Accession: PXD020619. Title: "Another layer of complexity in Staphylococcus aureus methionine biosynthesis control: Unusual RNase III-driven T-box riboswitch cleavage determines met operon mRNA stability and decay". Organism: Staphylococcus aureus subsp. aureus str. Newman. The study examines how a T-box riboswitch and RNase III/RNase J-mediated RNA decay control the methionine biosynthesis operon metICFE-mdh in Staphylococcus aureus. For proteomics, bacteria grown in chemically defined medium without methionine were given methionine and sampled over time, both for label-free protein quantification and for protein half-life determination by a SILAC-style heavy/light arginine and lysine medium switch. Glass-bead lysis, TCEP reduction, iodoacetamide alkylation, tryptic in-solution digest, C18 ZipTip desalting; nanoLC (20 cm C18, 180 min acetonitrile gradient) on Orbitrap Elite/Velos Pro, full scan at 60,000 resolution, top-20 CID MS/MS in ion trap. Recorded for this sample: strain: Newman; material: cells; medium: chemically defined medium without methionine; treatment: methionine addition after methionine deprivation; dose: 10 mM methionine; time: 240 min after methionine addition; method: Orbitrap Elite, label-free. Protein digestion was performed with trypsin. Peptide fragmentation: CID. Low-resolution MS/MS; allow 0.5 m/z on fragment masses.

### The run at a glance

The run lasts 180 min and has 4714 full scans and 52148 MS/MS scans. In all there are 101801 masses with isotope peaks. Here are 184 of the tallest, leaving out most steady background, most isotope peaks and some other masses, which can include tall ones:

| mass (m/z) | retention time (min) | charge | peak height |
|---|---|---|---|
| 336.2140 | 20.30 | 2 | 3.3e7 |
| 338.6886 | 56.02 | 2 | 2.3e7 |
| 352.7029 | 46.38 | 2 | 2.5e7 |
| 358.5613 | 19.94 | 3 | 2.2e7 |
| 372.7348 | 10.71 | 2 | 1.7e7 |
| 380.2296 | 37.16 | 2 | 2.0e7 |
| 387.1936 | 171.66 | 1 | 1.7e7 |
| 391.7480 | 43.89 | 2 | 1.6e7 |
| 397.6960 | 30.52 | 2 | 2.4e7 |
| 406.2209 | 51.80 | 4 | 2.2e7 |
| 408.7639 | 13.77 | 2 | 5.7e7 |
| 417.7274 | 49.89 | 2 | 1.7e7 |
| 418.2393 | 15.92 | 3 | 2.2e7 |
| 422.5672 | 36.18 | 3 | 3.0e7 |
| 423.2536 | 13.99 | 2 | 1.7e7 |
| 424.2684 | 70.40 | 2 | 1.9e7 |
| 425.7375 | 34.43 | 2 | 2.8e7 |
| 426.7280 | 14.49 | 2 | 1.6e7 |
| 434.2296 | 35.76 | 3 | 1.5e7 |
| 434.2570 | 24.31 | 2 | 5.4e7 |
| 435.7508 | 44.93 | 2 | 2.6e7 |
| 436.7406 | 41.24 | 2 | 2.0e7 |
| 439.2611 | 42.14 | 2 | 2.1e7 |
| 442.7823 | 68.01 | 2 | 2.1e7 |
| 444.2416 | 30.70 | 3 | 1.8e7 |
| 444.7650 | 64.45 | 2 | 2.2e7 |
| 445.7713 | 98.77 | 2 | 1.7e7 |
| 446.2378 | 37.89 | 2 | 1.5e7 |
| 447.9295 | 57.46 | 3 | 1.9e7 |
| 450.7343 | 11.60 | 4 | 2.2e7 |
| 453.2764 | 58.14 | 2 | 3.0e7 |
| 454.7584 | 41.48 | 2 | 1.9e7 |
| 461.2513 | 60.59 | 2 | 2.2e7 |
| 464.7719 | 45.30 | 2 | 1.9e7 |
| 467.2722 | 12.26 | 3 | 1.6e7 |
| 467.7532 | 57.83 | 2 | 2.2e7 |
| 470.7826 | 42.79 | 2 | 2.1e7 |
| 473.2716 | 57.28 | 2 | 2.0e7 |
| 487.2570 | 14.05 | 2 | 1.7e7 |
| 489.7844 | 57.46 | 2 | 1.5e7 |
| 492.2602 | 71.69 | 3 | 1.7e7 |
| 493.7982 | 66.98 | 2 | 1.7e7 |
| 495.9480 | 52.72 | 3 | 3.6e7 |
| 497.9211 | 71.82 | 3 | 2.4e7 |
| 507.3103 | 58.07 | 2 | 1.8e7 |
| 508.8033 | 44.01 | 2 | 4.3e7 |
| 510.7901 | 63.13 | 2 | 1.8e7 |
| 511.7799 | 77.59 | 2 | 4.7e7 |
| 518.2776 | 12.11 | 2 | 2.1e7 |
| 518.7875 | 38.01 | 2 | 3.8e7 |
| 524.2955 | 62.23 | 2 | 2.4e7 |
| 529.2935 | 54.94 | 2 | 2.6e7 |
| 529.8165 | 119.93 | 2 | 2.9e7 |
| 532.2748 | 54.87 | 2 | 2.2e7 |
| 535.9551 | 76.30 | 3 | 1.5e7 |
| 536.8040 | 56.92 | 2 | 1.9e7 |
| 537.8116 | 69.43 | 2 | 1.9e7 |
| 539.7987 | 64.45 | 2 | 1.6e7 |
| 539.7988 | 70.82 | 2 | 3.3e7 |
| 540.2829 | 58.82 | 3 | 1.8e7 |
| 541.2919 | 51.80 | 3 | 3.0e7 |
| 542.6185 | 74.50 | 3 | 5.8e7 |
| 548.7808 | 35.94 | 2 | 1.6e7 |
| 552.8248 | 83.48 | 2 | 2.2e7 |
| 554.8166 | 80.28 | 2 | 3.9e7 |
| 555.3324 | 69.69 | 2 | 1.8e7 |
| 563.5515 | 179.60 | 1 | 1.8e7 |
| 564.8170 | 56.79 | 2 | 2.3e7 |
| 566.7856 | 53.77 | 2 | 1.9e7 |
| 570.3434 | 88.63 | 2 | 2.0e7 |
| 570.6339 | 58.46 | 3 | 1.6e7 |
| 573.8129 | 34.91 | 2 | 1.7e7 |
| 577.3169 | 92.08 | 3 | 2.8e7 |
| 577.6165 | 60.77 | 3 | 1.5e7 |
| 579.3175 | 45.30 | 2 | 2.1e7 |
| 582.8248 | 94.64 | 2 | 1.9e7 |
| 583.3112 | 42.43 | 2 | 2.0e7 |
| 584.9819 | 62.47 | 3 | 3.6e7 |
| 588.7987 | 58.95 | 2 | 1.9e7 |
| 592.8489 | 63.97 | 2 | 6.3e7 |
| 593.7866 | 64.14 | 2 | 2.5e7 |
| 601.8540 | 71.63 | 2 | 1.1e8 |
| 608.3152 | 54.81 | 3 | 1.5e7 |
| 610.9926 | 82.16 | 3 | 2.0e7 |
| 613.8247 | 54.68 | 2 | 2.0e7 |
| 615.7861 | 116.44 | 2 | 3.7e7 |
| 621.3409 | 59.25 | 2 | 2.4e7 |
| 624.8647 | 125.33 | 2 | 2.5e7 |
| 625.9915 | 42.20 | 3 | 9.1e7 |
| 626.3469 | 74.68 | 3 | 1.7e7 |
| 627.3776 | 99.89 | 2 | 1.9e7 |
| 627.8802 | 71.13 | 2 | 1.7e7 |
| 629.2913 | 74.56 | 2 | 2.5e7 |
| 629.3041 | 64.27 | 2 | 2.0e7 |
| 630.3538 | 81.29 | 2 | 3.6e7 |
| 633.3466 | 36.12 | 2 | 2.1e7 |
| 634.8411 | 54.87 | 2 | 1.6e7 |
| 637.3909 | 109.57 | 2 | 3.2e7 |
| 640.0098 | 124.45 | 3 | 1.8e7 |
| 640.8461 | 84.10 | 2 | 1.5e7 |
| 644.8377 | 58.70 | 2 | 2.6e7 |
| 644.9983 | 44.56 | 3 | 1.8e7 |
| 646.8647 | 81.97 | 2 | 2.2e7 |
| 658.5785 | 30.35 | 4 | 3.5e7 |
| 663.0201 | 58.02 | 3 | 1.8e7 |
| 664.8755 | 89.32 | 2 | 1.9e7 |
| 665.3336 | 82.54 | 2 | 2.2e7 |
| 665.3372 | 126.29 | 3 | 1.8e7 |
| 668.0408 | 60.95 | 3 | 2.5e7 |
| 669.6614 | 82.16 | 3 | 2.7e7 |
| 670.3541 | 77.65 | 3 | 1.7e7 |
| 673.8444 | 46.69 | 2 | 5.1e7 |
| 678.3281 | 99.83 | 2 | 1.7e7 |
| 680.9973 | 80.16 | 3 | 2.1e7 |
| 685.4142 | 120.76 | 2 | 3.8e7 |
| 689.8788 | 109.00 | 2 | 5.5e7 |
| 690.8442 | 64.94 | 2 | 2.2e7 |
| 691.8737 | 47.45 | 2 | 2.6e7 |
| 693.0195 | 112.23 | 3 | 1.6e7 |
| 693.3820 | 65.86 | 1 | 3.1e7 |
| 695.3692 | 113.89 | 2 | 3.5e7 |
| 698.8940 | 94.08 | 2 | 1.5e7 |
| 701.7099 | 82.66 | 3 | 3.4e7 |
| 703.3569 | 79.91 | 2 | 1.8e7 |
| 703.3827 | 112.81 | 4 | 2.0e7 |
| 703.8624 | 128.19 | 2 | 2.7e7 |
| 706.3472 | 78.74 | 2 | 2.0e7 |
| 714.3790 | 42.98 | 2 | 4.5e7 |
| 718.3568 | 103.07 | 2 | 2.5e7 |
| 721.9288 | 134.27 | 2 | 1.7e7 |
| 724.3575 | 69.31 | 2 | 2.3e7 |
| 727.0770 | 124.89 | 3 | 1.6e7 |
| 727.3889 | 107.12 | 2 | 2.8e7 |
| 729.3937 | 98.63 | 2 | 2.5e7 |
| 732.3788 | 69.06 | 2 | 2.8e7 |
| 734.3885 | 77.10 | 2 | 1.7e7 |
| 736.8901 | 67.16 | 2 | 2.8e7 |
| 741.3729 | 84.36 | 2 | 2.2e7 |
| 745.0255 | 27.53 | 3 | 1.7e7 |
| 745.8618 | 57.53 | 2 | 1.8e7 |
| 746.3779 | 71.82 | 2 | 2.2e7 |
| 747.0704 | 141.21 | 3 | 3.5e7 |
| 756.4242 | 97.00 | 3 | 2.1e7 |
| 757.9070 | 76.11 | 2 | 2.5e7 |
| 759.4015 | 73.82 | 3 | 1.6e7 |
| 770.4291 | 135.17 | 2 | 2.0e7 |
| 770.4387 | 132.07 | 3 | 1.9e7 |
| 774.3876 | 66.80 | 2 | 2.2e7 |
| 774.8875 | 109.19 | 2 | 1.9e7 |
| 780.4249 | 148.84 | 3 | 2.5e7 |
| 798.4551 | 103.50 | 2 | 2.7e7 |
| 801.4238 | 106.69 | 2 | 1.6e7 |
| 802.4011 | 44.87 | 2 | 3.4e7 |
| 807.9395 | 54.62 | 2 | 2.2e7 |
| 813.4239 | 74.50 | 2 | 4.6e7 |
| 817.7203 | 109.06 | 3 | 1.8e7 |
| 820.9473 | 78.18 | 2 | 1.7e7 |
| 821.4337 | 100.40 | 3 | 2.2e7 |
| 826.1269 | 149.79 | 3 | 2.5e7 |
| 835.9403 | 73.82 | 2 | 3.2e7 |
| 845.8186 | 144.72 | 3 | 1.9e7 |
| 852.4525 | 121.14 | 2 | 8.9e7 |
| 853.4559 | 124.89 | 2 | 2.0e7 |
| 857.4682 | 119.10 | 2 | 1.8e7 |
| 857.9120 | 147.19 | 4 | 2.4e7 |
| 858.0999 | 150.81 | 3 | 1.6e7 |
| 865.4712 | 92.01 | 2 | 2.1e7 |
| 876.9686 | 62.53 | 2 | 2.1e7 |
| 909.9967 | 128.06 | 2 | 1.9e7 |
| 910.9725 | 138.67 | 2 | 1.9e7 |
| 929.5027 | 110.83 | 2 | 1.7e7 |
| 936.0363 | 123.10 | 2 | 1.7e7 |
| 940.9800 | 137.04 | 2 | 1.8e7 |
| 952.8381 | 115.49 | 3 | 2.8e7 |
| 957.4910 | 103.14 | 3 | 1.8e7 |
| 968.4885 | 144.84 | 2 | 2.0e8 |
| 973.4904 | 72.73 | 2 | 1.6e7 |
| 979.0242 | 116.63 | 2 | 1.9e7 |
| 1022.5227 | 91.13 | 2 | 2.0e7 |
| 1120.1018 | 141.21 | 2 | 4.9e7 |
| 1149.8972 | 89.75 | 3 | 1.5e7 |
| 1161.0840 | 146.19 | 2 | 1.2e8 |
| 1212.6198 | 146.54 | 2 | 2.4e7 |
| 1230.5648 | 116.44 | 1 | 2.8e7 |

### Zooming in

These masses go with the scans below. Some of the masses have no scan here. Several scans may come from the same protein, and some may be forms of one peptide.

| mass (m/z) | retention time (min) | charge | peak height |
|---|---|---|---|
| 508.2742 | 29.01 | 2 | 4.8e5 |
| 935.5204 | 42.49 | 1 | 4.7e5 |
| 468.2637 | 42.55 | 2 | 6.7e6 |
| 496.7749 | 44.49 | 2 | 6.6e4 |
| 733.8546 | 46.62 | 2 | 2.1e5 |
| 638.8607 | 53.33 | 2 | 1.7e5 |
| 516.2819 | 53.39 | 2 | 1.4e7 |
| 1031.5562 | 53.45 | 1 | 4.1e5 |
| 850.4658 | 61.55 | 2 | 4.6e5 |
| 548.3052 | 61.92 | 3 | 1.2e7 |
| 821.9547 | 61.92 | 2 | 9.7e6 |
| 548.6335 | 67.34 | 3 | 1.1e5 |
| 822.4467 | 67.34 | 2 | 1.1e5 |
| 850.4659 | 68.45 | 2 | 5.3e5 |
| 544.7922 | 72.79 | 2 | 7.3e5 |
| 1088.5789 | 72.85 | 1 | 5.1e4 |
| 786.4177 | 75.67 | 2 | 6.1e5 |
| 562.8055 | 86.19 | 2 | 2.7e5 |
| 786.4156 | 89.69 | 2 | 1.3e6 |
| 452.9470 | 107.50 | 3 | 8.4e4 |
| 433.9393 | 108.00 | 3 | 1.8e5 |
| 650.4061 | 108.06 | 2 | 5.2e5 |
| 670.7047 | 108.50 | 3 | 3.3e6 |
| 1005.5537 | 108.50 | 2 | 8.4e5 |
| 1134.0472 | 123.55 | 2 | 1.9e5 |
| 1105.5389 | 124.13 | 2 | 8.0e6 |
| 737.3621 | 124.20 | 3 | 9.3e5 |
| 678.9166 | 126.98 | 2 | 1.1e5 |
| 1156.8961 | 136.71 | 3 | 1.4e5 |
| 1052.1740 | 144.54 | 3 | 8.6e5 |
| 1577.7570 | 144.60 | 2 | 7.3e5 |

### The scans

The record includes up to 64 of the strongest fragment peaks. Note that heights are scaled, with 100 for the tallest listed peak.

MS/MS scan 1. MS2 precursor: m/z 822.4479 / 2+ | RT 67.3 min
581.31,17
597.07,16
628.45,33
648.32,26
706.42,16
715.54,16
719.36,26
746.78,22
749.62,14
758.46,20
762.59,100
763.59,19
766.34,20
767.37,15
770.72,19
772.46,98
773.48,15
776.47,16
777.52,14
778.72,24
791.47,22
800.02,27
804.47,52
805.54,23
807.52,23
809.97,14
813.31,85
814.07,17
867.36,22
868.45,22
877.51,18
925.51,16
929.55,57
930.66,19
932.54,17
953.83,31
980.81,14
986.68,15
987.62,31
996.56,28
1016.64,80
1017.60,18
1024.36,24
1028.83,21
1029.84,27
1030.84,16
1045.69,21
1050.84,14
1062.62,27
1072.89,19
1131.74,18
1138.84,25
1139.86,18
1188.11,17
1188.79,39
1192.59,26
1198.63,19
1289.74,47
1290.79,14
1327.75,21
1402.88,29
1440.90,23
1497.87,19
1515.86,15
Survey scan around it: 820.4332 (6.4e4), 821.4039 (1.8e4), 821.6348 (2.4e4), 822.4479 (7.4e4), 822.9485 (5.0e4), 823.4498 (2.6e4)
Annotated peaks:
y6: 648.32
y7: 719.36
y9: 929.55
y10: 1016.64
y11: 1131.74
y12: 1188.79
y13: 1289.74
y14: 1402.88
y15: 1515.86
y15++: 758.46
b6: 628.45
b7: 715.54
b9: 925.51
b10: 996.56
b12: 1198.63
b13: 1327.75
b14: 1440.90
b15: 1497.87
parent-H2O++: 813.31
y9 13C: 930.66
y10 13C: 1017.60
y13 13C: 1290.79
Candidate sequences:
1. KLLTGDSPLASN[Deamidated]ELGK (95%)
From: Protein/nucleic acid deglycase HchA (hchA, A6QEK3)

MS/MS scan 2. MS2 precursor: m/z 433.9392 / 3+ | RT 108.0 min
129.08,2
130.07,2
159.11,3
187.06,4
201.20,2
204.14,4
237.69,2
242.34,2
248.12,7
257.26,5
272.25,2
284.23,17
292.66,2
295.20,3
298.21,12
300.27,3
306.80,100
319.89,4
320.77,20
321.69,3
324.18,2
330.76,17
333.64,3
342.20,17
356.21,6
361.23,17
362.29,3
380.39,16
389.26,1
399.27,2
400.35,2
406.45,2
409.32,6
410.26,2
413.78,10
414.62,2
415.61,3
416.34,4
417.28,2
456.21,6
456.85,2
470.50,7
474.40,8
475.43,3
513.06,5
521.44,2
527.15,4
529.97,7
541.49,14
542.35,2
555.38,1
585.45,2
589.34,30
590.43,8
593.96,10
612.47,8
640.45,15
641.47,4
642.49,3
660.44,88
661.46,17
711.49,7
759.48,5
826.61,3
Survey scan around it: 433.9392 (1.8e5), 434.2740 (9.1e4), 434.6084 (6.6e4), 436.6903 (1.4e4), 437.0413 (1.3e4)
Annotated peaks:
y2: 248.12
y3: 361.23
y4: 474.40
y4++: 237.69
y5: 589.34
y5++: 295.20
y6: 660.44
y6++: 330.76
y7: 759.48
y7++: 380.39
y9++: 529.97
y10++: 593.96
b2: 242.34
b4: 541.49
b5: 640.45
b5++: 320.77
b6: 711.49
b7: 826.61
b7++: 413.78
b8++: 470.50
y1-H2O: 129.08
a5: 612.47
imm(W): 159.11
y3 13C: 362.29
y4 13C: 475.43
b4 13C: 542.35
y5 13C: 590.43
b5 13C: 641.47
y6 13C: 661.46
Candidate sequences:
1. LKWLVADLLTK (99%)
From: Protein/nucleic acid deglycase HchA (hchA, A6QEK3)

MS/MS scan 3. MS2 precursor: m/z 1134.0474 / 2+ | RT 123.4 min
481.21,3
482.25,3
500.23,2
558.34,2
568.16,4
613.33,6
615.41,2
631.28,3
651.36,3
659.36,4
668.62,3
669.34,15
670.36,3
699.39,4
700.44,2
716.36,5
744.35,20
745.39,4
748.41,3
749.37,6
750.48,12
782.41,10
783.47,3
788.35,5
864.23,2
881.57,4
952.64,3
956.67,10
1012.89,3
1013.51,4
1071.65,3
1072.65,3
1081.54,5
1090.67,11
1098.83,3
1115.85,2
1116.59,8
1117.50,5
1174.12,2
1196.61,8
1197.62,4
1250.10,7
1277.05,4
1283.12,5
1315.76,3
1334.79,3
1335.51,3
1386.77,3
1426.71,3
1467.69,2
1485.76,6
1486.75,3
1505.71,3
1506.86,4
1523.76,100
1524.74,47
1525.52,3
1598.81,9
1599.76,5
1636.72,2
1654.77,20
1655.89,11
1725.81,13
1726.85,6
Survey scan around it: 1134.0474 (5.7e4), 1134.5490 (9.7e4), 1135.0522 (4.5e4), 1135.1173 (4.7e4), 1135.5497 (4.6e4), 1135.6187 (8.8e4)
Annotated peaks: nothing assigned
Candidate sequences: no peptide assigned

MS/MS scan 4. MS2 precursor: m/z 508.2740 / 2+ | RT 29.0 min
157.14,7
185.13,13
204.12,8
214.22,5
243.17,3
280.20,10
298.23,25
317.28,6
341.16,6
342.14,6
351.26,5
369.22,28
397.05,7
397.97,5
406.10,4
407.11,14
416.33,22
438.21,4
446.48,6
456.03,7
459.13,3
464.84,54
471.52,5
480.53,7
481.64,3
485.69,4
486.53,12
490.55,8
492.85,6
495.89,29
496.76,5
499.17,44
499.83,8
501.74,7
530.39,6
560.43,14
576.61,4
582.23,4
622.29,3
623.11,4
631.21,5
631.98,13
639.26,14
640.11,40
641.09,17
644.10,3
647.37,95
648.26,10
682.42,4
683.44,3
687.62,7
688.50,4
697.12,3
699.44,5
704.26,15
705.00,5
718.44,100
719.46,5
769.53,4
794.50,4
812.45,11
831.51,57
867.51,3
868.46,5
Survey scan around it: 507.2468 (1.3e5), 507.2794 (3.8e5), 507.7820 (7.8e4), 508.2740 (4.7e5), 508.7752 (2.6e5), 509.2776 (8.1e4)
Compared with scan 1, the neutral mass is about 628.35 Da lighter. Moved by the same mass: that scan's b13 to 699.44 (b7 here), b14 to 812.45 (b8 here), y12 to 560.43 (y5 here).
Annotated peaks:
y2: 204.12
y3: 317.28
y5: 560.43
y6: 647.37
y7: 718.44
y8: 831.51
y8++: 416.33
y9++: 464.84
b2: 185.13
b3: 298.23
b4: 369.22
b7: 699.44
b8: 812.45
b3-H2O: 280.20
b4-H2O: 351.26
b5-H2O: 438.21
b7-NH3: 682.42
b8-H2O: 794.50
a2: 157.14
parent-H2O++: 499.17
y6 13C: 648.26
y7 13C: 719.46
Candidate sequences:
1. SPLASNELGK (99%)
From: Protein/nucleic acid deglycase HchA (hchA, A6QEK3)

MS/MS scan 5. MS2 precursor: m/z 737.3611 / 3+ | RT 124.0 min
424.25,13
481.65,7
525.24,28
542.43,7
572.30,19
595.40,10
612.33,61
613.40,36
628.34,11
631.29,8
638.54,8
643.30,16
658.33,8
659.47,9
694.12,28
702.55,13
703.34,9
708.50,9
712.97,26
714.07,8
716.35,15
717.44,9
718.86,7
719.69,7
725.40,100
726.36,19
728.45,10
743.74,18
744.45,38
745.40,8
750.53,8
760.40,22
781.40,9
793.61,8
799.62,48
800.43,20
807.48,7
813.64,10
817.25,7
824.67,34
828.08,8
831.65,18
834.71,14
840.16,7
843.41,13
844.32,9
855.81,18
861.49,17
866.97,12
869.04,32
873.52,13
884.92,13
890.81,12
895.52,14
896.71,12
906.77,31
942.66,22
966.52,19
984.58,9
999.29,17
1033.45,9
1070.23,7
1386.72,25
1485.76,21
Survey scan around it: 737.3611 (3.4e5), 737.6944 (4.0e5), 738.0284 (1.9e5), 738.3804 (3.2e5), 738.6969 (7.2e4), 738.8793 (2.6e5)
Annotated peaks:
y3: 424.25
y4: 525.24
y5: 612.33
y6: 725.40
y7: 824.67
y8: 895.52
y14++: 799.62
y17++: 984.58
b4: 542.43
b6: 744.45
b8: 942.66
b11++: 658.33
b12: 1386.72
b12++: 694.12
b13: 1485.76
b13++: 743.74
b15++: 843.41
y7-NH3: 807.48
b17-H2O++: 966.52
b5-H2O or y5-NH3: 595.40
b15-H2O++ or y15++: 834.71
y6 13C: 726.36
b6 13C: 745.40
Candidate sequences:
1. LELWAMPTEDEAVISTYNK (99%)
From: Protein/nucleic acid deglycase HchA (hchA, A6QEK3)

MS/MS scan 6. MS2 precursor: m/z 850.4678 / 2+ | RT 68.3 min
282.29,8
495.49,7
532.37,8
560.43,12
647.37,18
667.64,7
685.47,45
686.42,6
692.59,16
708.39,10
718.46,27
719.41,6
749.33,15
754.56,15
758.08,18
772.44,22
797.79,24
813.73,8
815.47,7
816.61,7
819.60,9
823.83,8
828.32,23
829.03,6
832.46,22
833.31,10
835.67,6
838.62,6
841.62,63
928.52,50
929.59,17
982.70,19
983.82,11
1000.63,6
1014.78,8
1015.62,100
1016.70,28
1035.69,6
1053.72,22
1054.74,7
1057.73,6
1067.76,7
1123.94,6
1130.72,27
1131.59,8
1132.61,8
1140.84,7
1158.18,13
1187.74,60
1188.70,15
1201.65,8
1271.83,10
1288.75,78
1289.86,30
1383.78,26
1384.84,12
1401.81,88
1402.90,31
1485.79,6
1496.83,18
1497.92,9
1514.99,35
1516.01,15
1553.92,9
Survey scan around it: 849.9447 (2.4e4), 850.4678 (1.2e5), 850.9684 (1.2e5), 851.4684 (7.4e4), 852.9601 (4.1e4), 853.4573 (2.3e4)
Against scan 1, the neutral mass is about 56.04 Da heavier. Recurring here: scan 1's y15++. Moved by the same mass: scan 1's b13 to 1383.78, b14 to 1496.83, b15 to 1553.92, y11 to 1187.74 (y12 here).
Annotated peaks:
y5: 560.43
y6: 647.37
y7: 718.46
y9: 928.52
y10: 1015.62
y11: 1130.72
y12: 1187.74
y13: 1288.75
y14: 1401.81
y15: 1514.99
y15++: 758.08
b6: 685.47
b7: 772.44
b9: 982.70
b10: 1053.72
b11: 1140.84
b13: 1383.78
b14: 1496.83
b15: 1553.92
b2-NH3: 282.29
b4-H2O: 495.49
b6-H2O: 667.64
b7-H2O: 754.56
b10-H2O: 1035.69
b13++ or y14-H2O++: 692.59
parent-H2O++: 841.62
b6 13C: 686.42
y7 13C: 719.41
y9 13C: 929.59
b9 13C: 983.82
y10 13C: 1016.70
b10 13C: 1054.74
y11 13C: 1131.59
y12 13C: 1188.70
y13 13C: 1289.86
b13 13C: 1384.84
y14 13C: 1402.90
b14 13C: 1497.92
y15 13C: 1516.01
Candidate sequences:
1. [Carbamidomethyl]-KLLTGDSPLASNELGK (60%)
2. K[Carbamidomethyl]LLTGDSPLASNELGK (30%)
From: Protein/nucleic acid deglycase HchA (hchA, A6QEK3)

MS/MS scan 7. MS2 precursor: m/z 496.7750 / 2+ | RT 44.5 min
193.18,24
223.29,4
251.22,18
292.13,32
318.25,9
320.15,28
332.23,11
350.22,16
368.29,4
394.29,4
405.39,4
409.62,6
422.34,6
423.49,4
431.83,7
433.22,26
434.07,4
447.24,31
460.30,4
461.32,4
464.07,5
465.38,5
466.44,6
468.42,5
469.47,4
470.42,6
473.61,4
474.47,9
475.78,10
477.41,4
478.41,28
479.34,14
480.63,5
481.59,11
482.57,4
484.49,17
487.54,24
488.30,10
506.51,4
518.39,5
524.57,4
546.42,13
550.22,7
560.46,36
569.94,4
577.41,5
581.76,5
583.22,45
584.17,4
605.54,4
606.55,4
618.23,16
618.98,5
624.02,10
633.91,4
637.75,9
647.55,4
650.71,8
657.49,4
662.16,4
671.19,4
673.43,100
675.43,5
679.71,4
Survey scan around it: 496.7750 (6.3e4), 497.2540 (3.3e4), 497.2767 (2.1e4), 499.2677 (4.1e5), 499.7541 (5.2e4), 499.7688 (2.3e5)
Annotated peaks:
y3: 318.25
y4: 447.24
y5: 560.46
y6: 673.43
b2: 320.15
b3: 433.22
b4: 546.42
b5: 675.43
b5-H2O: 657.49
a1: 193.18
a2: 292.13
b3 13C: 434.07
Candidate sequences:
1. [Carbamidomethyl]-YVLLENGK (55%)
From: Protein/nucleic acid deglycase HchA (hchA, A6QEK3), if the peptide is right

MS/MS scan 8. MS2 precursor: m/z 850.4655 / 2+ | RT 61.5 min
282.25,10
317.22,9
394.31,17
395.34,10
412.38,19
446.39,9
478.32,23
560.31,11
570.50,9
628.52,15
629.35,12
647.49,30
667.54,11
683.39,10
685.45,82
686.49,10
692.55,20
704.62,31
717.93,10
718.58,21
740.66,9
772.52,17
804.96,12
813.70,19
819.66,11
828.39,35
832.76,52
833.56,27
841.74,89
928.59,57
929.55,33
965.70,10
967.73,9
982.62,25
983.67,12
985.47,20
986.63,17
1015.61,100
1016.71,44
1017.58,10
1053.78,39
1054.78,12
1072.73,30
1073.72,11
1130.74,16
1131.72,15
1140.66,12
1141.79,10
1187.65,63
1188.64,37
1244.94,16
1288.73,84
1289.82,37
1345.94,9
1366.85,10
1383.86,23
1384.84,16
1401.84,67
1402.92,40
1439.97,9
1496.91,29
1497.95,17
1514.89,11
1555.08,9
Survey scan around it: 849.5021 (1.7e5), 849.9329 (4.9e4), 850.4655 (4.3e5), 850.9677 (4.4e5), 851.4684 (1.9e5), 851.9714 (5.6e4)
Relative to scan 1, this peptide measures about 56.04 Da heavier. Shifted by that mass: that scan's b13 to 1383.86, b14 to 1496.91, y11 to 1187.65 (y12 here).
Annotated peaks:
y3: 317.22
y4: 446.39
y5: 560.31
y6: 647.49
y7: 718.58
y9: 928.59
y10: 1015.61
y11: 1130.74
y12: 1187.65
y13: 1288.73
y14: 1401.84
y15: 1514.89
b3: 412.38
b5: 570.50
b6: 685.45
b7: 772.52
b9: 982.62
b10: 1053.78
b11: 1140.66
b13: 1383.86
b14: 1496.91
b2-NH3: 282.25
b3-H2O: 394.31
b6-H2O: 667.54
b9-NH3: 965.70
b13-NH3: 1366.85
b13++ or y14-H2O++: 692.55
parent-H2O++: 841.74
b6 13C: 686.49
y9 13C: 929.55
b9 13C: 983.67
y10 13C: 1016.71
b10 13C: 1054.78
b11 13C: 1141.79
y12 13C: 1188.64
y13 13C: 1289.82
b13 13C: 1384.84
y14 13C: 1402.92
b14 13C: 1497.95
Candidate sequences:
1. [Carbamidomethyl]-KLLTGDSPLASNELGK (70%)
2. K[Carbamidomethyl]LLTGDSPLASNELGK (20%)
From: Protein/nucleic acid deglycase HchA (hchA, A6QEK3)

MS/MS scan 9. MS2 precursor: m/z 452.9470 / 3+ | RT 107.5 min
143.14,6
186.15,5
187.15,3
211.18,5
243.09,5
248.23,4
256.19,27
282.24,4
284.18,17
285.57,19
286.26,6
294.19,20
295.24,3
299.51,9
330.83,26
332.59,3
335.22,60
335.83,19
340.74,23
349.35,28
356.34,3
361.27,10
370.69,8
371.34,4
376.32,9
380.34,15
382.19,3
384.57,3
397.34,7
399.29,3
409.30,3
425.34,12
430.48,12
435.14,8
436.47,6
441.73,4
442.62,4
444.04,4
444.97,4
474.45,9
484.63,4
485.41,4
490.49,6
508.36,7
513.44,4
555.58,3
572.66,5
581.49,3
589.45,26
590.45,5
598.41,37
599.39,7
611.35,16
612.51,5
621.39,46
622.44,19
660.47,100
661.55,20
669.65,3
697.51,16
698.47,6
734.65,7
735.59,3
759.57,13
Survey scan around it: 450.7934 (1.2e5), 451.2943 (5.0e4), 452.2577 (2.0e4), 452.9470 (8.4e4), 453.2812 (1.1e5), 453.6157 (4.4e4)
Relative to scan 2, the neutral mass is about 57.02 Da heavier. The peaks in common include scan 2's y2, y3, y4, y5, y6, y6++, y7 and y7++. Moved by the same mass, divided by the ion's charge: scan 2's b4 to 598.41, b5 to 697.51, b5++ to 349.35.
Annotated peaks:
y2: 248.23
y3: 361.27
y4: 474.45
y5: 589.45
y6: 660.47
y6++: 330.83
y7: 759.57
y7++: 380.34
b3: 485.41
b4: 598.41
b5: 697.51
b5++: 349.35
b9++: 555.58
b2-NH3: 282.24
y5 13C: 590.45
b4 13C: 599.39
y6 13C: 661.55
b5 13C: 698.47
Candidate sequences:
1. LK[Carbamidomethyl]WLVADLLTK (55%)
2. [Carbamidomethyl]-LKWLVADLLTK (20%)
From: Protein/nucleic acid deglycase HchA (hchA, A6QEK3), if the peptide is right

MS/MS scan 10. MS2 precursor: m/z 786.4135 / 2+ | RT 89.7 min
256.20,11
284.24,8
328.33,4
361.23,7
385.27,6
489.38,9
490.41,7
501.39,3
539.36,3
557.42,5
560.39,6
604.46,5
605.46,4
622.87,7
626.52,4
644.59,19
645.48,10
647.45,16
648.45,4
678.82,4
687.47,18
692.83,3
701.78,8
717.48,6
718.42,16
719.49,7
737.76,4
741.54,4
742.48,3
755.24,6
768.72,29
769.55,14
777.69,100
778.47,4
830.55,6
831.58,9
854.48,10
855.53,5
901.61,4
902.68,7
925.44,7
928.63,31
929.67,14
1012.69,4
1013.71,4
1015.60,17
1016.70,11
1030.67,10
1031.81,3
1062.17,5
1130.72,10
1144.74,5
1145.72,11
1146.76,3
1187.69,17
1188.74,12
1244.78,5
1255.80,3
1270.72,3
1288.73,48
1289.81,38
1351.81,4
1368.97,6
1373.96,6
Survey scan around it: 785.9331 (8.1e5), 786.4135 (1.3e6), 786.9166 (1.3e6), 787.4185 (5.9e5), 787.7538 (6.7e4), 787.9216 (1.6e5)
Annotated peaks:
y5: 560.39
y6: 647.45
y7: 718.42
y8: 831.58
y9: 928.63
y10: 1015.60
y11: 1130.72
y12: 1187.69
y13: 1288.73
b2: 284.24
b3: 385.27
b5: 557.42
b7: 741.54
b8: 854.48
b10: 1012.69
b12: 1255.80
y13-H2O: 1270.72
b5-H2O: 539.36
b6-H2O: 626.52
b13-NH3: 1351.81
a2: 256.20
parent-H2O++: 777.69
y6 13C: 648.45
y7 13C: 719.49
b8 13C: 855.53
y9 13C: 929.67
y10 13C: 1016.70
y12 13C: 1188.74
y13 13C: 1289.81
Candidate sequences:
1. [Carbamidomethyl]-LLTGDSPLASNELGK (35%)
From: Protein/nucleic acid deglycase HchA (hchA, A6QEK3), if the peptide is right

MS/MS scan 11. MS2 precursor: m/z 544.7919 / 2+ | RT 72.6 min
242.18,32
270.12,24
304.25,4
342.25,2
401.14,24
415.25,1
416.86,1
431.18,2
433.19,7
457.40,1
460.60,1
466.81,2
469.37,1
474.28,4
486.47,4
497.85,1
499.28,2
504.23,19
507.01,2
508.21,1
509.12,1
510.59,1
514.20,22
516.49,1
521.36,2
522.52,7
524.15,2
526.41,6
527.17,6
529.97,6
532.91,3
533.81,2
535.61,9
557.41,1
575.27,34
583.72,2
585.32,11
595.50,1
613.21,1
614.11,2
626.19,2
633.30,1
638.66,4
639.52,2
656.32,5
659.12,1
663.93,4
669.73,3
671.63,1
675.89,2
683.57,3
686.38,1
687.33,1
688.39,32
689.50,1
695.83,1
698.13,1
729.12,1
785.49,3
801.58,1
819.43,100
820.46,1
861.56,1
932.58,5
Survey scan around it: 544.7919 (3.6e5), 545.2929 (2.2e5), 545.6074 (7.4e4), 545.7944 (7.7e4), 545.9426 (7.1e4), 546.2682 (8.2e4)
Annotated peaks:
y2: 304.25
y3: 433.19
y4: 504.23
y5: 575.27
y6: 688.39
y7: 819.43
y8: 932.58
b2: 270.12
b3: 401.14
b4: 514.20
b5: 585.32
b6: 656.32
b7: 785.49
a2: 242.18
parent-H2O++: 535.61
y6 13C: 689.50
y7 13C: 820.46
Candidate sequences:
1. [Carbamidomethyl]-VLMIAAEER (85%)
From: Protein/nucleic acid deglycase HchA (hchA, A6QEK3)

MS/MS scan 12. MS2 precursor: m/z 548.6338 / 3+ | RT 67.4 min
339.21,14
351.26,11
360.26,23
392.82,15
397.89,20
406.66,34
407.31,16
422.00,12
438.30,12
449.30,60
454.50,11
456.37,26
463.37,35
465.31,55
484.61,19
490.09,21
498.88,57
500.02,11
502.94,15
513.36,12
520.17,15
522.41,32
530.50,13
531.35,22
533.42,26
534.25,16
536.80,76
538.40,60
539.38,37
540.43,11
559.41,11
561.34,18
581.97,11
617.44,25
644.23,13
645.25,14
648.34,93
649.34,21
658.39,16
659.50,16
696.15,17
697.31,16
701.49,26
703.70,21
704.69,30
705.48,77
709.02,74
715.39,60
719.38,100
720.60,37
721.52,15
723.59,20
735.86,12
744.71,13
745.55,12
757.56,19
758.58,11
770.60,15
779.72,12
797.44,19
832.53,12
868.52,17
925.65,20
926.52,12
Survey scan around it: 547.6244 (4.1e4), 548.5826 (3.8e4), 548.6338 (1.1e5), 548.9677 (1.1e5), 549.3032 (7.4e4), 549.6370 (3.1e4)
The same neutral mass as scan 1, in a different charge state and at about the same time. The peaks in common include that scan's b7, b9, y6 and y7.
Annotated peaks:
y5: 561.34
y6: 648.34
y7: 719.38
y8: 832.53
y9++: 465.31
y13++: 645.25
b4: 456.37
b5: 513.36
b7: 715.39
b8++: 406.66
b9: 925.65
b9++: 463.37
b10++: 498.88
b4-H2O: 438.30
y6 13C: 649.34
b9 13C: 926.52
Candidate sequences:
1. KLLTGDSPLASN[Deamidated]ELGK (95%)
From: Protein/nucleic acid deglycase HchA (hchA, A6QEK3)

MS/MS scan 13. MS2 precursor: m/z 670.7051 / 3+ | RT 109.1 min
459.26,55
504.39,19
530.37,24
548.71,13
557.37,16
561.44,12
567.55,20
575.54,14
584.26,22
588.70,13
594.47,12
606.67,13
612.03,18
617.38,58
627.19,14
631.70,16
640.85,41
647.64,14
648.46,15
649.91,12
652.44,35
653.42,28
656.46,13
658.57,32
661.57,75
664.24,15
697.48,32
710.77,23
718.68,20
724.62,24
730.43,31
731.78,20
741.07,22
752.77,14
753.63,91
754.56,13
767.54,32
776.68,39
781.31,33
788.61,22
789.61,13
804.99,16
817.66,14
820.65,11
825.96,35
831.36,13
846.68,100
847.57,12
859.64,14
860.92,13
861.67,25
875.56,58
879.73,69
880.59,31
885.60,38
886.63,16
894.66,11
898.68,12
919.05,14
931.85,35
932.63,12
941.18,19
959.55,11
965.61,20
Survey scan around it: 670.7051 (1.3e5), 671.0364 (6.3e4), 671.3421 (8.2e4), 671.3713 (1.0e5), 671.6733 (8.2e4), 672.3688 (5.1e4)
Annotated peaks:
y4: 459.26
y5: 530.37
y6: 617.38
y7: 730.43
y16++: 825.96
y17++: 875.56
y18++: 931.85
b10++: 548.71
b12++: 640.85
b13++: 697.48
b14++: 741.07
b15++: 776.68
b16++: 804.99
b17++: 861.67
b11++ or y17+++: 584.26
Candidate sequences:
1. FIVTLC[Carbamidomethyl]HGPAALLSAGINR (50%)
2. FIVTLC[Carbamidomethyl]HGPAALLSAGLNR (50%)
From: Protein/nucleic acid deglycase HchA (hchA, A6QEK3)

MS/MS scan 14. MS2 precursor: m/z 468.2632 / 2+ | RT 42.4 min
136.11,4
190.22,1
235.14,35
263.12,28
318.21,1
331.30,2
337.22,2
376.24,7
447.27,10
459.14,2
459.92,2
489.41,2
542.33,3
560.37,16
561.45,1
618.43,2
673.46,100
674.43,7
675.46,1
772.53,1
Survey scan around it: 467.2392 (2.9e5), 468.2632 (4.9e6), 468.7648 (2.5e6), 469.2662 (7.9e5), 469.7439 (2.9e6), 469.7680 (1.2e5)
Annotated peaks:
y3: 318.21
y4: 447.27
y5: 560.37
y6: 673.46
b2: 263.12
b3: 376.24
b4: 489.41
b5: 618.43
y5-H2O: 542.33
a2: 235.14
y5 13C: 561.45
y6 13C: 674.43
Candidate sequences:
1. YVLLENGK (99%)
From: Protein/nucleic acid deglycase HchA (hchA, A6QEK3)

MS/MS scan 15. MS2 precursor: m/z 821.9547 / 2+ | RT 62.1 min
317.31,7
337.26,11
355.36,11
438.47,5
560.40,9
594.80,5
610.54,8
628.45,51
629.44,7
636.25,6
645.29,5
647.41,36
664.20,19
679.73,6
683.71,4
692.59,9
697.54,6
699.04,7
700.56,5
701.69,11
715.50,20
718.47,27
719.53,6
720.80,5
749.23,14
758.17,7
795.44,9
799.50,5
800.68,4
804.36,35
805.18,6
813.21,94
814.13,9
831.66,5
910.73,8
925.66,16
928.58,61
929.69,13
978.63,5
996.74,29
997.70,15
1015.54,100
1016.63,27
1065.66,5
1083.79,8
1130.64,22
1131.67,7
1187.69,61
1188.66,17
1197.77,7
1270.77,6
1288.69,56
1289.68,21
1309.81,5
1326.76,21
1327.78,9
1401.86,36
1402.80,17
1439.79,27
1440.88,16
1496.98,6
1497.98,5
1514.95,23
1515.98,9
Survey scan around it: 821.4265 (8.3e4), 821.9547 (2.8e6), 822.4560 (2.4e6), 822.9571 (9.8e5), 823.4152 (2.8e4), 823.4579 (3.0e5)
Compared with scan 1, the neutral mass is about 0.99 Da lighter. The peaks in common include that scan's b6, b7, b9, b10 and y15++.
Annotated peaks:
y3: 317.31
y5: 560.40
y6: 647.41
y7: 718.47
y8: 831.66
y9: 928.58
y10: 1015.54
y11: 1130.64
y12: 1187.69
y13: 1288.69
y14: 1401.86
y14++: 701.69
y15: 1514.95
y15++: 758.17
b3: 355.36
b6: 628.45
b7: 715.50
b9: 925.66
b10: 996.74
b11: 1083.79
b12: 1197.77
b13: 1326.76
b13++: 664.20
b14: 1439.79
y7-H2O: 700.56
y13-H2O: 1270.77
y14-H2O++: 692.59
b3-H2O: 337.26
b4-H2O: 438.47
b6-H2O: 610.54
b7-H2O: 697.54
b8-NH3: 795.44
b10-H2O: 978.63
b11-H2O: 1065.66
b13-NH3: 1309.81
b15++ or y15-H2O++: 749.23
parent-H2O++: 813.21
y7 13C: 719.53
y9 13C: 929.69
b10 13C: 997.70
y10 13C: 1016.63
y11 13C: 1131.67
y12 13C: 1188.66
y13 13C: 1289.68
b13 13C: 1327.78
y14 13C: 1402.80
b14 13C: 1440.88
y15 13C: 1515.98
Candidate sequences:
1. KLLTGDSPLASNELGK (99%)
From: Protein/nucleic acid deglycase HchA (hchA, A6QEK3)

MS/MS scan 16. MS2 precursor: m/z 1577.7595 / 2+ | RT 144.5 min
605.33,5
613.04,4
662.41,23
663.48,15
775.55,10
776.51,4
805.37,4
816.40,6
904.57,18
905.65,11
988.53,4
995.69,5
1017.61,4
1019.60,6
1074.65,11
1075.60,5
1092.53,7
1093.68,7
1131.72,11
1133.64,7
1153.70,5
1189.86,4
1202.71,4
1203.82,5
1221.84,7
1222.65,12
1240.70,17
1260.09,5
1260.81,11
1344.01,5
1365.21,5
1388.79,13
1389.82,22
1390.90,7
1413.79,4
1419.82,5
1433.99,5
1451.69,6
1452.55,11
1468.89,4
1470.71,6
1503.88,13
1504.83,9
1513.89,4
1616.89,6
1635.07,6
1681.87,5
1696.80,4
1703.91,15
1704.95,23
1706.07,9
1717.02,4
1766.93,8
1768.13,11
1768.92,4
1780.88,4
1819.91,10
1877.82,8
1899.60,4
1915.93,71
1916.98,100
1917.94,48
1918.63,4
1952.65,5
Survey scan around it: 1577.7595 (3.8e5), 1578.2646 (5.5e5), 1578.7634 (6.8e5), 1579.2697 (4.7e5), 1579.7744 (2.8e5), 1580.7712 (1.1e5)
Annotated peaks:
y5: 605.33
y6: 662.41
y7: 775.55
y8: 904.57
y9: 1017.61
y10: 1131.72
y11: 1202.71
y13: 1388.79
y14: 1503.88
y15: 1616.89
y16: 1703.91
y18: 1915.93
b10: 1092.53
b13: 1451.69
b16: 1766.93
b10-H2O: 1074.65
b11-NH3: 1222.65
b17-H2O: 1877.82
y7 13C: 776.51
y8 13C: 905.65
y14 13C: 1504.83
b16 13C: 1768.13
y18 13C: 1916.98
Candidate sequences:
1. SPLEGYSVC[Carbamidomethyl]VFPDSLDEGANIEIGYLPGR (98%)
From: Protein/nucleic acid deglycase HchA (hchA, A6QEK3)

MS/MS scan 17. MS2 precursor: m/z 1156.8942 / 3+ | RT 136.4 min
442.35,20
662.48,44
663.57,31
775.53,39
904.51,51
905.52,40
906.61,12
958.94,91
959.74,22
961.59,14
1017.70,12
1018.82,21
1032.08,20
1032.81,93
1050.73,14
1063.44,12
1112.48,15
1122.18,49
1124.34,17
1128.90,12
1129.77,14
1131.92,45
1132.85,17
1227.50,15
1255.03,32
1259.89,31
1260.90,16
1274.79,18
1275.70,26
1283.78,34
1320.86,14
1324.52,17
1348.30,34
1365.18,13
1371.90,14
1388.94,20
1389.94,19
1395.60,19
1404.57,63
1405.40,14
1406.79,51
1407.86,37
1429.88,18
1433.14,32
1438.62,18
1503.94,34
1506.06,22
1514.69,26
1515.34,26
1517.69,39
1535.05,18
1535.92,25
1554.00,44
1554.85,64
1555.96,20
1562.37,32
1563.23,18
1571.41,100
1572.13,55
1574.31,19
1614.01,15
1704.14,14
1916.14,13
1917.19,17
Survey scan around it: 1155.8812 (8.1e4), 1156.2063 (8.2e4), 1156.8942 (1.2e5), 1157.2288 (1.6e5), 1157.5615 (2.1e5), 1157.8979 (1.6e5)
Annotated peaks:
y4: 442.35
y6: 662.48
y7: 775.53
y8: 904.51
y9: 1017.70
y10: 1131.92
y12: 1259.89
y13: 1388.94
y14: 1503.94
y16: 1704.14
y18: 1916.14
y18++: 958.94
y23++: 1255.03
b8: 961.59
b12: 1406.79
b13: 1554.00
b25++: 1404.57
b26++: 1433.14
b27++: 1514.69
y13-NH3: 1371.90
b10-H2O: 1129.77
b13-H2O: 1535.92
b25-H2O++: 1395.60
y19++ or b18-H2O++: 1032.08
y10 13C: 1132.85
y12 13C: 1260.90
y13 13C: 1389.94
b12 13C: 1407.86
y18 13C: 1917.19
Candidate sequences:
1. [Carbamidomethyl]-EKSPLEGYSVC[Carbamidomethyl]VFPDSLDEGANIEIGYLPGR (40%)
2. EK[Carbamidomethyl]SPLEGYSVC[Carbamidomethyl]VFPDSLDEGANIEIGYLPGR (20%)
3. E[Carbamidomethyl]KSPLEGYSVC[Carbamidomethyl]VFPDSLDEGANIEIGYLPGR (5%)
4. EKSPLE[Carbamidomethyl]GYSVC[Carbamidomethyl]VFPDSLDEGANIEIGYLPGR (5%)
From: Protein/nucleic acid deglycase HchA (hchA, A6QEK3), if the peptide is right

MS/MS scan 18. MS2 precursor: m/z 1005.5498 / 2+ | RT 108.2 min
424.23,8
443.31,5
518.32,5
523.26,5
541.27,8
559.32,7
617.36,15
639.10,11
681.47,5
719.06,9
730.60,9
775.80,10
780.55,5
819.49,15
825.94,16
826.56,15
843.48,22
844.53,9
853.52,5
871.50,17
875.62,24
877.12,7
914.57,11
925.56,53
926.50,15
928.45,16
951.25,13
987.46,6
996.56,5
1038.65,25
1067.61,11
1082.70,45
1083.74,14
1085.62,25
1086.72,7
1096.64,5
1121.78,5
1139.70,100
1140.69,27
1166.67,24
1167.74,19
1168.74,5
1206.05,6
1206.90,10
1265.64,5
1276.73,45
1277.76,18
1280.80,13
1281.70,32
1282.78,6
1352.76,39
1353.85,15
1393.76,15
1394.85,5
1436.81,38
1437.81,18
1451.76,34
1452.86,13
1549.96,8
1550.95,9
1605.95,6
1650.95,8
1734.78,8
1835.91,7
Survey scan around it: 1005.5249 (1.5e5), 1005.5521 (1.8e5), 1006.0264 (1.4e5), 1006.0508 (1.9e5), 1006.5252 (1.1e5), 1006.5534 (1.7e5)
Annotated peaks:
y6: 617.36
y7: 730.60
y9: 914.57
y11: 1082.70
y12: 1139.70
y13: 1276.73
y13++: 639.10
y14: 1436.81
y14++: 719.06
y15: 1549.96
y15++: 775.80
y16: 1650.95
y16++: 825.94
y17++: 875.62
b7: 871.50
b8: 928.45
b10: 1096.64
b12: 1280.80
b13: 1393.76
b18: 1835.91
y8-NH3: 826.56
y12-H2O: 1121.78
b4-H2O: 443.31
b7-H2O: 853.52
y8 or a7: 843.48
parent-H2O++: 996.56
y11 13C: 1083.74
y12 13C: 1140.69
y13 13C: 1277.76
b13 13C: 1394.85
y14 13C: 1437.81
y15 13C: 1550.95
Candidate sequences:
1. FIVTLC[Carbamidomethyl]HGPAALLSAGINR (50%)
2. FIVTLC[Carbamidomethyl]HGPAALLSAGLNR (50%)
From: Protein/nucleic acid deglycase HchA (hchA, A6QEK3)

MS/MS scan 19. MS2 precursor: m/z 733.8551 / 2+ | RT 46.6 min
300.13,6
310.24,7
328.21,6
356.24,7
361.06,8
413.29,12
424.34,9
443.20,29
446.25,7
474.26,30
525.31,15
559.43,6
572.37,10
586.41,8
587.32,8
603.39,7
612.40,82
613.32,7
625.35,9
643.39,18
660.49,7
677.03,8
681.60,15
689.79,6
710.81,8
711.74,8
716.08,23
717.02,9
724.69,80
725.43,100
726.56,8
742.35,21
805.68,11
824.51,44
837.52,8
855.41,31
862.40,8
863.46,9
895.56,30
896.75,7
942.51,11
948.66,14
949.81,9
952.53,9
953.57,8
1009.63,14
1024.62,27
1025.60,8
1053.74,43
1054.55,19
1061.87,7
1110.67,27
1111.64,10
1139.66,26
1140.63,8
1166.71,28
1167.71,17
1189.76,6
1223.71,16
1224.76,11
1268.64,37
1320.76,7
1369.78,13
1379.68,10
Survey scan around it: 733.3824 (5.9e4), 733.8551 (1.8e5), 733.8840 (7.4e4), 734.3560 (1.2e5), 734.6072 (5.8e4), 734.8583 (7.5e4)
Against scan 5, this peptide measures about 743.37 Da lighter. The peaks in common include that scan's y3, y4, y5, y6, y7 and y8. Moved by the same mass: scan 5's b12 to 643.39 (b6 here), b13 to 742.35 (b7 here).
Annotated peaks:
y3: 424.34
y4: 525.31
y5: 612.40
y6: 725.43
y7: 824.51
y8: 895.56
y9: 1024.62
y10: 1139.66
y11: 1268.64
y12: 1369.78
b3: 328.21
b4: 443.20
b5: 572.37
b6: 643.39
b7: 742.35
b8: 855.41
b9: 942.51
b12: 1320.76
b3-H2O: 310.24
b6-H2O: 625.35
b8-H2O: 837.52
a3: 300.13
parent-H2O++: 724.69
y5 13C: 613.32
y6 13C: 726.56
y8 13C: 896.75
y10 13C: 1140.63
Candidate sequences:
1. PTEDEAVISTYNK (99%)
From: Protein/nucleic acid deglycase HchA (hchA, A6QEK3)

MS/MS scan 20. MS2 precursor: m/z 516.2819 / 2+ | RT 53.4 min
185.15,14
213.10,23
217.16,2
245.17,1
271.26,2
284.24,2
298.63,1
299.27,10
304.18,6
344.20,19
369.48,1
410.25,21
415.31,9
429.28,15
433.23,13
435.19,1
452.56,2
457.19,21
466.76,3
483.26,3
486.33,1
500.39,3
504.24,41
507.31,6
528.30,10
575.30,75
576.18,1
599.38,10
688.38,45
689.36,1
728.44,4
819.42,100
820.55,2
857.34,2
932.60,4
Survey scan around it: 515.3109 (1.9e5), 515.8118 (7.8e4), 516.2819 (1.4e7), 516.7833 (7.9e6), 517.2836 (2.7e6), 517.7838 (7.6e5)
Against scan 11, the neutral mass is about 57.02 Da lighter. Recurring here: scan 11's y2, y3, y4, y5, y6, y7 and y8. Moved by the same mass: scan 11's b2 to 213.10, b3 to 344.20, b4 to 457.19, b5 to 528.30, b6 to 599.38.
Annotated peaks:
y2: 304.18
y3: 433.23
y4: 504.24
y5: 575.30
y6: 688.38
y7: 819.42
y7++: 410.25
y8: 932.60
y8++: 466.76
b2: 213.10
b3: 344.20
b4: 457.19
b5: 528.30
b6: 599.38
b7: 728.44
a2: 185.15
a4: 429.28
a5: 500.39
parent-H2O++: 507.31
y5 13C: 576.18
y6 13C: 689.36
y7 13C: 820.55
Candidate sequences:
1. VLMIAAEER (99%)
From: Protein/nucleic acid deglycase HchA (hchA, A6QEK3)

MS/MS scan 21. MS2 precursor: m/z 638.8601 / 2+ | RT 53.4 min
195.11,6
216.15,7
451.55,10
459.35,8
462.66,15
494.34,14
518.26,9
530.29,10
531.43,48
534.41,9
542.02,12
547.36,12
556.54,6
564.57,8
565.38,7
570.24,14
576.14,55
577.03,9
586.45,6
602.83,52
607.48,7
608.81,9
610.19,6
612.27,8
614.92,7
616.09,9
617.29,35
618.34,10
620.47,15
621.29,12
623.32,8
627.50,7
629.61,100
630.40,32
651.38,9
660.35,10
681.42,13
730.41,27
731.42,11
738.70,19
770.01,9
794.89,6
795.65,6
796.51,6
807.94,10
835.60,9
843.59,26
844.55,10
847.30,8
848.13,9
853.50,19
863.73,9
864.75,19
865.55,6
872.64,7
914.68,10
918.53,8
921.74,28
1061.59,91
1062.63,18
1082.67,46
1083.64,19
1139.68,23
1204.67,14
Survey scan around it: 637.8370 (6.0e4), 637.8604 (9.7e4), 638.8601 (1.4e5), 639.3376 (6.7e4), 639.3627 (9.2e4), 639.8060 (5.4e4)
Annotated peaks:
y4: 459.35
y5: 530.29
y6: 617.29
y7: 730.41
y8: 843.59
y9: 914.68
y11: 1082.67
y11++: 542.02
y12: 1139.68
b2: 195.11
b6: 547.36
b7: 660.35
parent-H2O++: 629.61
y6 13C: 618.34
y7 13C: 731.42
y8 13C: 844.55
y11 13C: 1083.64
Candidate sequences:
1. HGPAALLSAGINR (50%)
2. HGPAALLSAGLNR (50%)
From: Protein/nucleic acid deglycase HchA (hchA, A6QEK3)

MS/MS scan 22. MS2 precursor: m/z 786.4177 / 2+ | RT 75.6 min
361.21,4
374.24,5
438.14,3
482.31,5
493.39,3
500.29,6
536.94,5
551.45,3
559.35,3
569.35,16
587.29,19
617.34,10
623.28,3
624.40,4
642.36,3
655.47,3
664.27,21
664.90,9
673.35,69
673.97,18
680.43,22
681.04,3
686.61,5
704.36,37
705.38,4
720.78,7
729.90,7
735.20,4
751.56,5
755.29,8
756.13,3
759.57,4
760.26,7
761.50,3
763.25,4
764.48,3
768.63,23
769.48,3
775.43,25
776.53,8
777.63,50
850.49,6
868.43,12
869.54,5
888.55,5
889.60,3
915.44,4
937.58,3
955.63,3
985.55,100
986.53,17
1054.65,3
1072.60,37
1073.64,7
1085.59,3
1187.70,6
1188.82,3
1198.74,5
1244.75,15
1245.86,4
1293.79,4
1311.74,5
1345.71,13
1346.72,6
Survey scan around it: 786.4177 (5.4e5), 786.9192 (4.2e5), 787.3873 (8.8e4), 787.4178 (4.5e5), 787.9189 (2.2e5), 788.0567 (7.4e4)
Annotated peaks: nothing assigned
Candidate sequences: unidentified

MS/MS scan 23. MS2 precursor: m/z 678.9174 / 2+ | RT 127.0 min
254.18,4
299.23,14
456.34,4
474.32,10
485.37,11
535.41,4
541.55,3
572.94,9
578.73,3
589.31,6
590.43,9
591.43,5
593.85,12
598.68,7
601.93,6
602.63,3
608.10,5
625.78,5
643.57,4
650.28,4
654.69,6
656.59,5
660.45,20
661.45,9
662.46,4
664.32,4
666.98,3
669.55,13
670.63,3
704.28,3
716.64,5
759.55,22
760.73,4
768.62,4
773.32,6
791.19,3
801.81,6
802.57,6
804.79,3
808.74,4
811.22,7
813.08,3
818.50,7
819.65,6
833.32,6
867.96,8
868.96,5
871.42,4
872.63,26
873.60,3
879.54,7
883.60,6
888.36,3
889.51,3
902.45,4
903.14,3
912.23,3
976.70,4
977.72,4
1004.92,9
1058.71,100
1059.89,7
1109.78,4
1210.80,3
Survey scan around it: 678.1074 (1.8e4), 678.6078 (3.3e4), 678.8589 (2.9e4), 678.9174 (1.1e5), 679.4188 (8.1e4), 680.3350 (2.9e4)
Against scan 2, the neutral mass is about 57.02 Da heavier. Recurring here: that scan's y4, y6, y7 and y10++. Moved by the same mass: scan 2's b2 to 299.23, b6 to 768.62, b7 to 883.60.
Annotated peaks:
y4: 474.32
y6: 660.45
y7: 759.55
y8: 872.63
y9: 1058.71
y10++: 593.85
b2: 299.23
b3: 485.37
b6: 768.62
b7: 883.60
b9: 1109.78
b10: 1210.80
y4-H2O: 456.34
a5: 669.55
y6 13C: 661.45
y7 13C: 760.73
y8 13C: 873.60
y9 13C: 1059.89
Candidate sequences:
1. [Carbamidomethyl]-LKWLVADLLTK (85%)
From: Protein/nucleic acid deglycase HchA (hchA, A6QEK3)

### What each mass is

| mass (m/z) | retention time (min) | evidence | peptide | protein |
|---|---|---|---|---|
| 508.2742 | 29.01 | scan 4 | SPLASNELGK | hchA |
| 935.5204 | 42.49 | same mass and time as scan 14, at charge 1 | YVLLENGK | hchA |
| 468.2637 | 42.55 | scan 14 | YVLLENGK | hchA |
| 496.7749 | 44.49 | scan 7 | [Carbamidomethyl]-YVLLENGK (uncertain) | hchA, if the peptide is right |
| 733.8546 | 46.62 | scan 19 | PTEDEAVISTYNK | hchA |
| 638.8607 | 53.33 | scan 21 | HGPAALLSAGINR (I or L uncertain) | hchA |
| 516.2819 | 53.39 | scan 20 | VLMIAAEER | hchA |
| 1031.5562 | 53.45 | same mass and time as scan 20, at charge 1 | VLMIAAEER | hchA |
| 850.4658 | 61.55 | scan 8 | [Carbamidomethyl]-KLLTGDSPLASNELGK (site uncertain) | hchA |
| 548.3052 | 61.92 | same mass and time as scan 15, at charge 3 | KLLTGDSPLASNELGK | hchA |
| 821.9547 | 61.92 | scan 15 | KLLTGDSPLASNELGK | hchA |
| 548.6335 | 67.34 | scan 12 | KLLTGDSPLASN[Deamidated]ELGK | hchA |
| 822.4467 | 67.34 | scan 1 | KLLTGDSPLASN[Deamidated]ELGK | hchA |
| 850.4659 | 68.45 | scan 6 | [Carbamidomethyl]-KLLTGDSPLASNELGK (site uncertain) | hchA |
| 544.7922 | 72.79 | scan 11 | [Carbamidomethyl]-VLMIAAEER | hchA |
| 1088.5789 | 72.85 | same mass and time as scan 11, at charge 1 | [Carbamidomethyl]-VLMIAAEER | hchA |
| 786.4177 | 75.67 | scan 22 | unassigned | - |
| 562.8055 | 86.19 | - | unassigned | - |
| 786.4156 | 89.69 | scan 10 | [Carbamidomethyl]-LLTGDSPLASNELGK (only a guess) | hchA, if the peptide is right |
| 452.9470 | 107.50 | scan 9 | LK[Carbamidomethyl]WLVADLLTK (uncertain) | hchA, if the peptide is right |
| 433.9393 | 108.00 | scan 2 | LKWLVADLLTK | hchA |
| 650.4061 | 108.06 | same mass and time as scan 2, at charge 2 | LKWLVADLLTK | hchA |
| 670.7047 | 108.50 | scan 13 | FIVTLC[Carbamidomethyl]HGPAALLSAGINR (I or L uncertain) | hchA |
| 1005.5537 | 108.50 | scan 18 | FIVTLC[Carbamidomethyl]HGPAALLSAGINR (I or L uncertain) | hchA |
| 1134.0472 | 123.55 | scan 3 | unassigned | - |
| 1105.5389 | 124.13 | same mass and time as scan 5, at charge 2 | LELWAMPTEDEAVISTYNK | hchA |
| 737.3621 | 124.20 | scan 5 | LELWAMPTEDEAVISTYNK | hchA |
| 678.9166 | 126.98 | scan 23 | [Carbamidomethyl]-LKWLVADLLTK | hchA |
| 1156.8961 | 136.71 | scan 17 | [Carbamidomethyl]-EKSPLEGYSVC[Carbamidomethyl]VFPDSLDEGANIEIGYLPGR (only a guess) | hchA, if the peptide is right |
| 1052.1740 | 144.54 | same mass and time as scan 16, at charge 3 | SPLEGYSVC[Carbamidomethyl]VFPDSLDEGANIEIGYLPGR | hchA |
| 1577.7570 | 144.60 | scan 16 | SPLEGYSVC[Carbamidomethyl]VFPDSLDEGANIEIGYLPGR | hchA |

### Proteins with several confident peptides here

- Scans 1, 2, 4, 5, 6, 8, 11, 12, 13, 14, 15, 16, 18, 19, 20, 21 and 23: 10 peptides of Protein/nucleic acid deglycase HchA (hchA, A6QEK3). These scans cover residues 55-71, 108-126, 185-203, 206-245 and 264-279 of its 292 residues. Scans 7, 9, 10 and 17 may belong here too.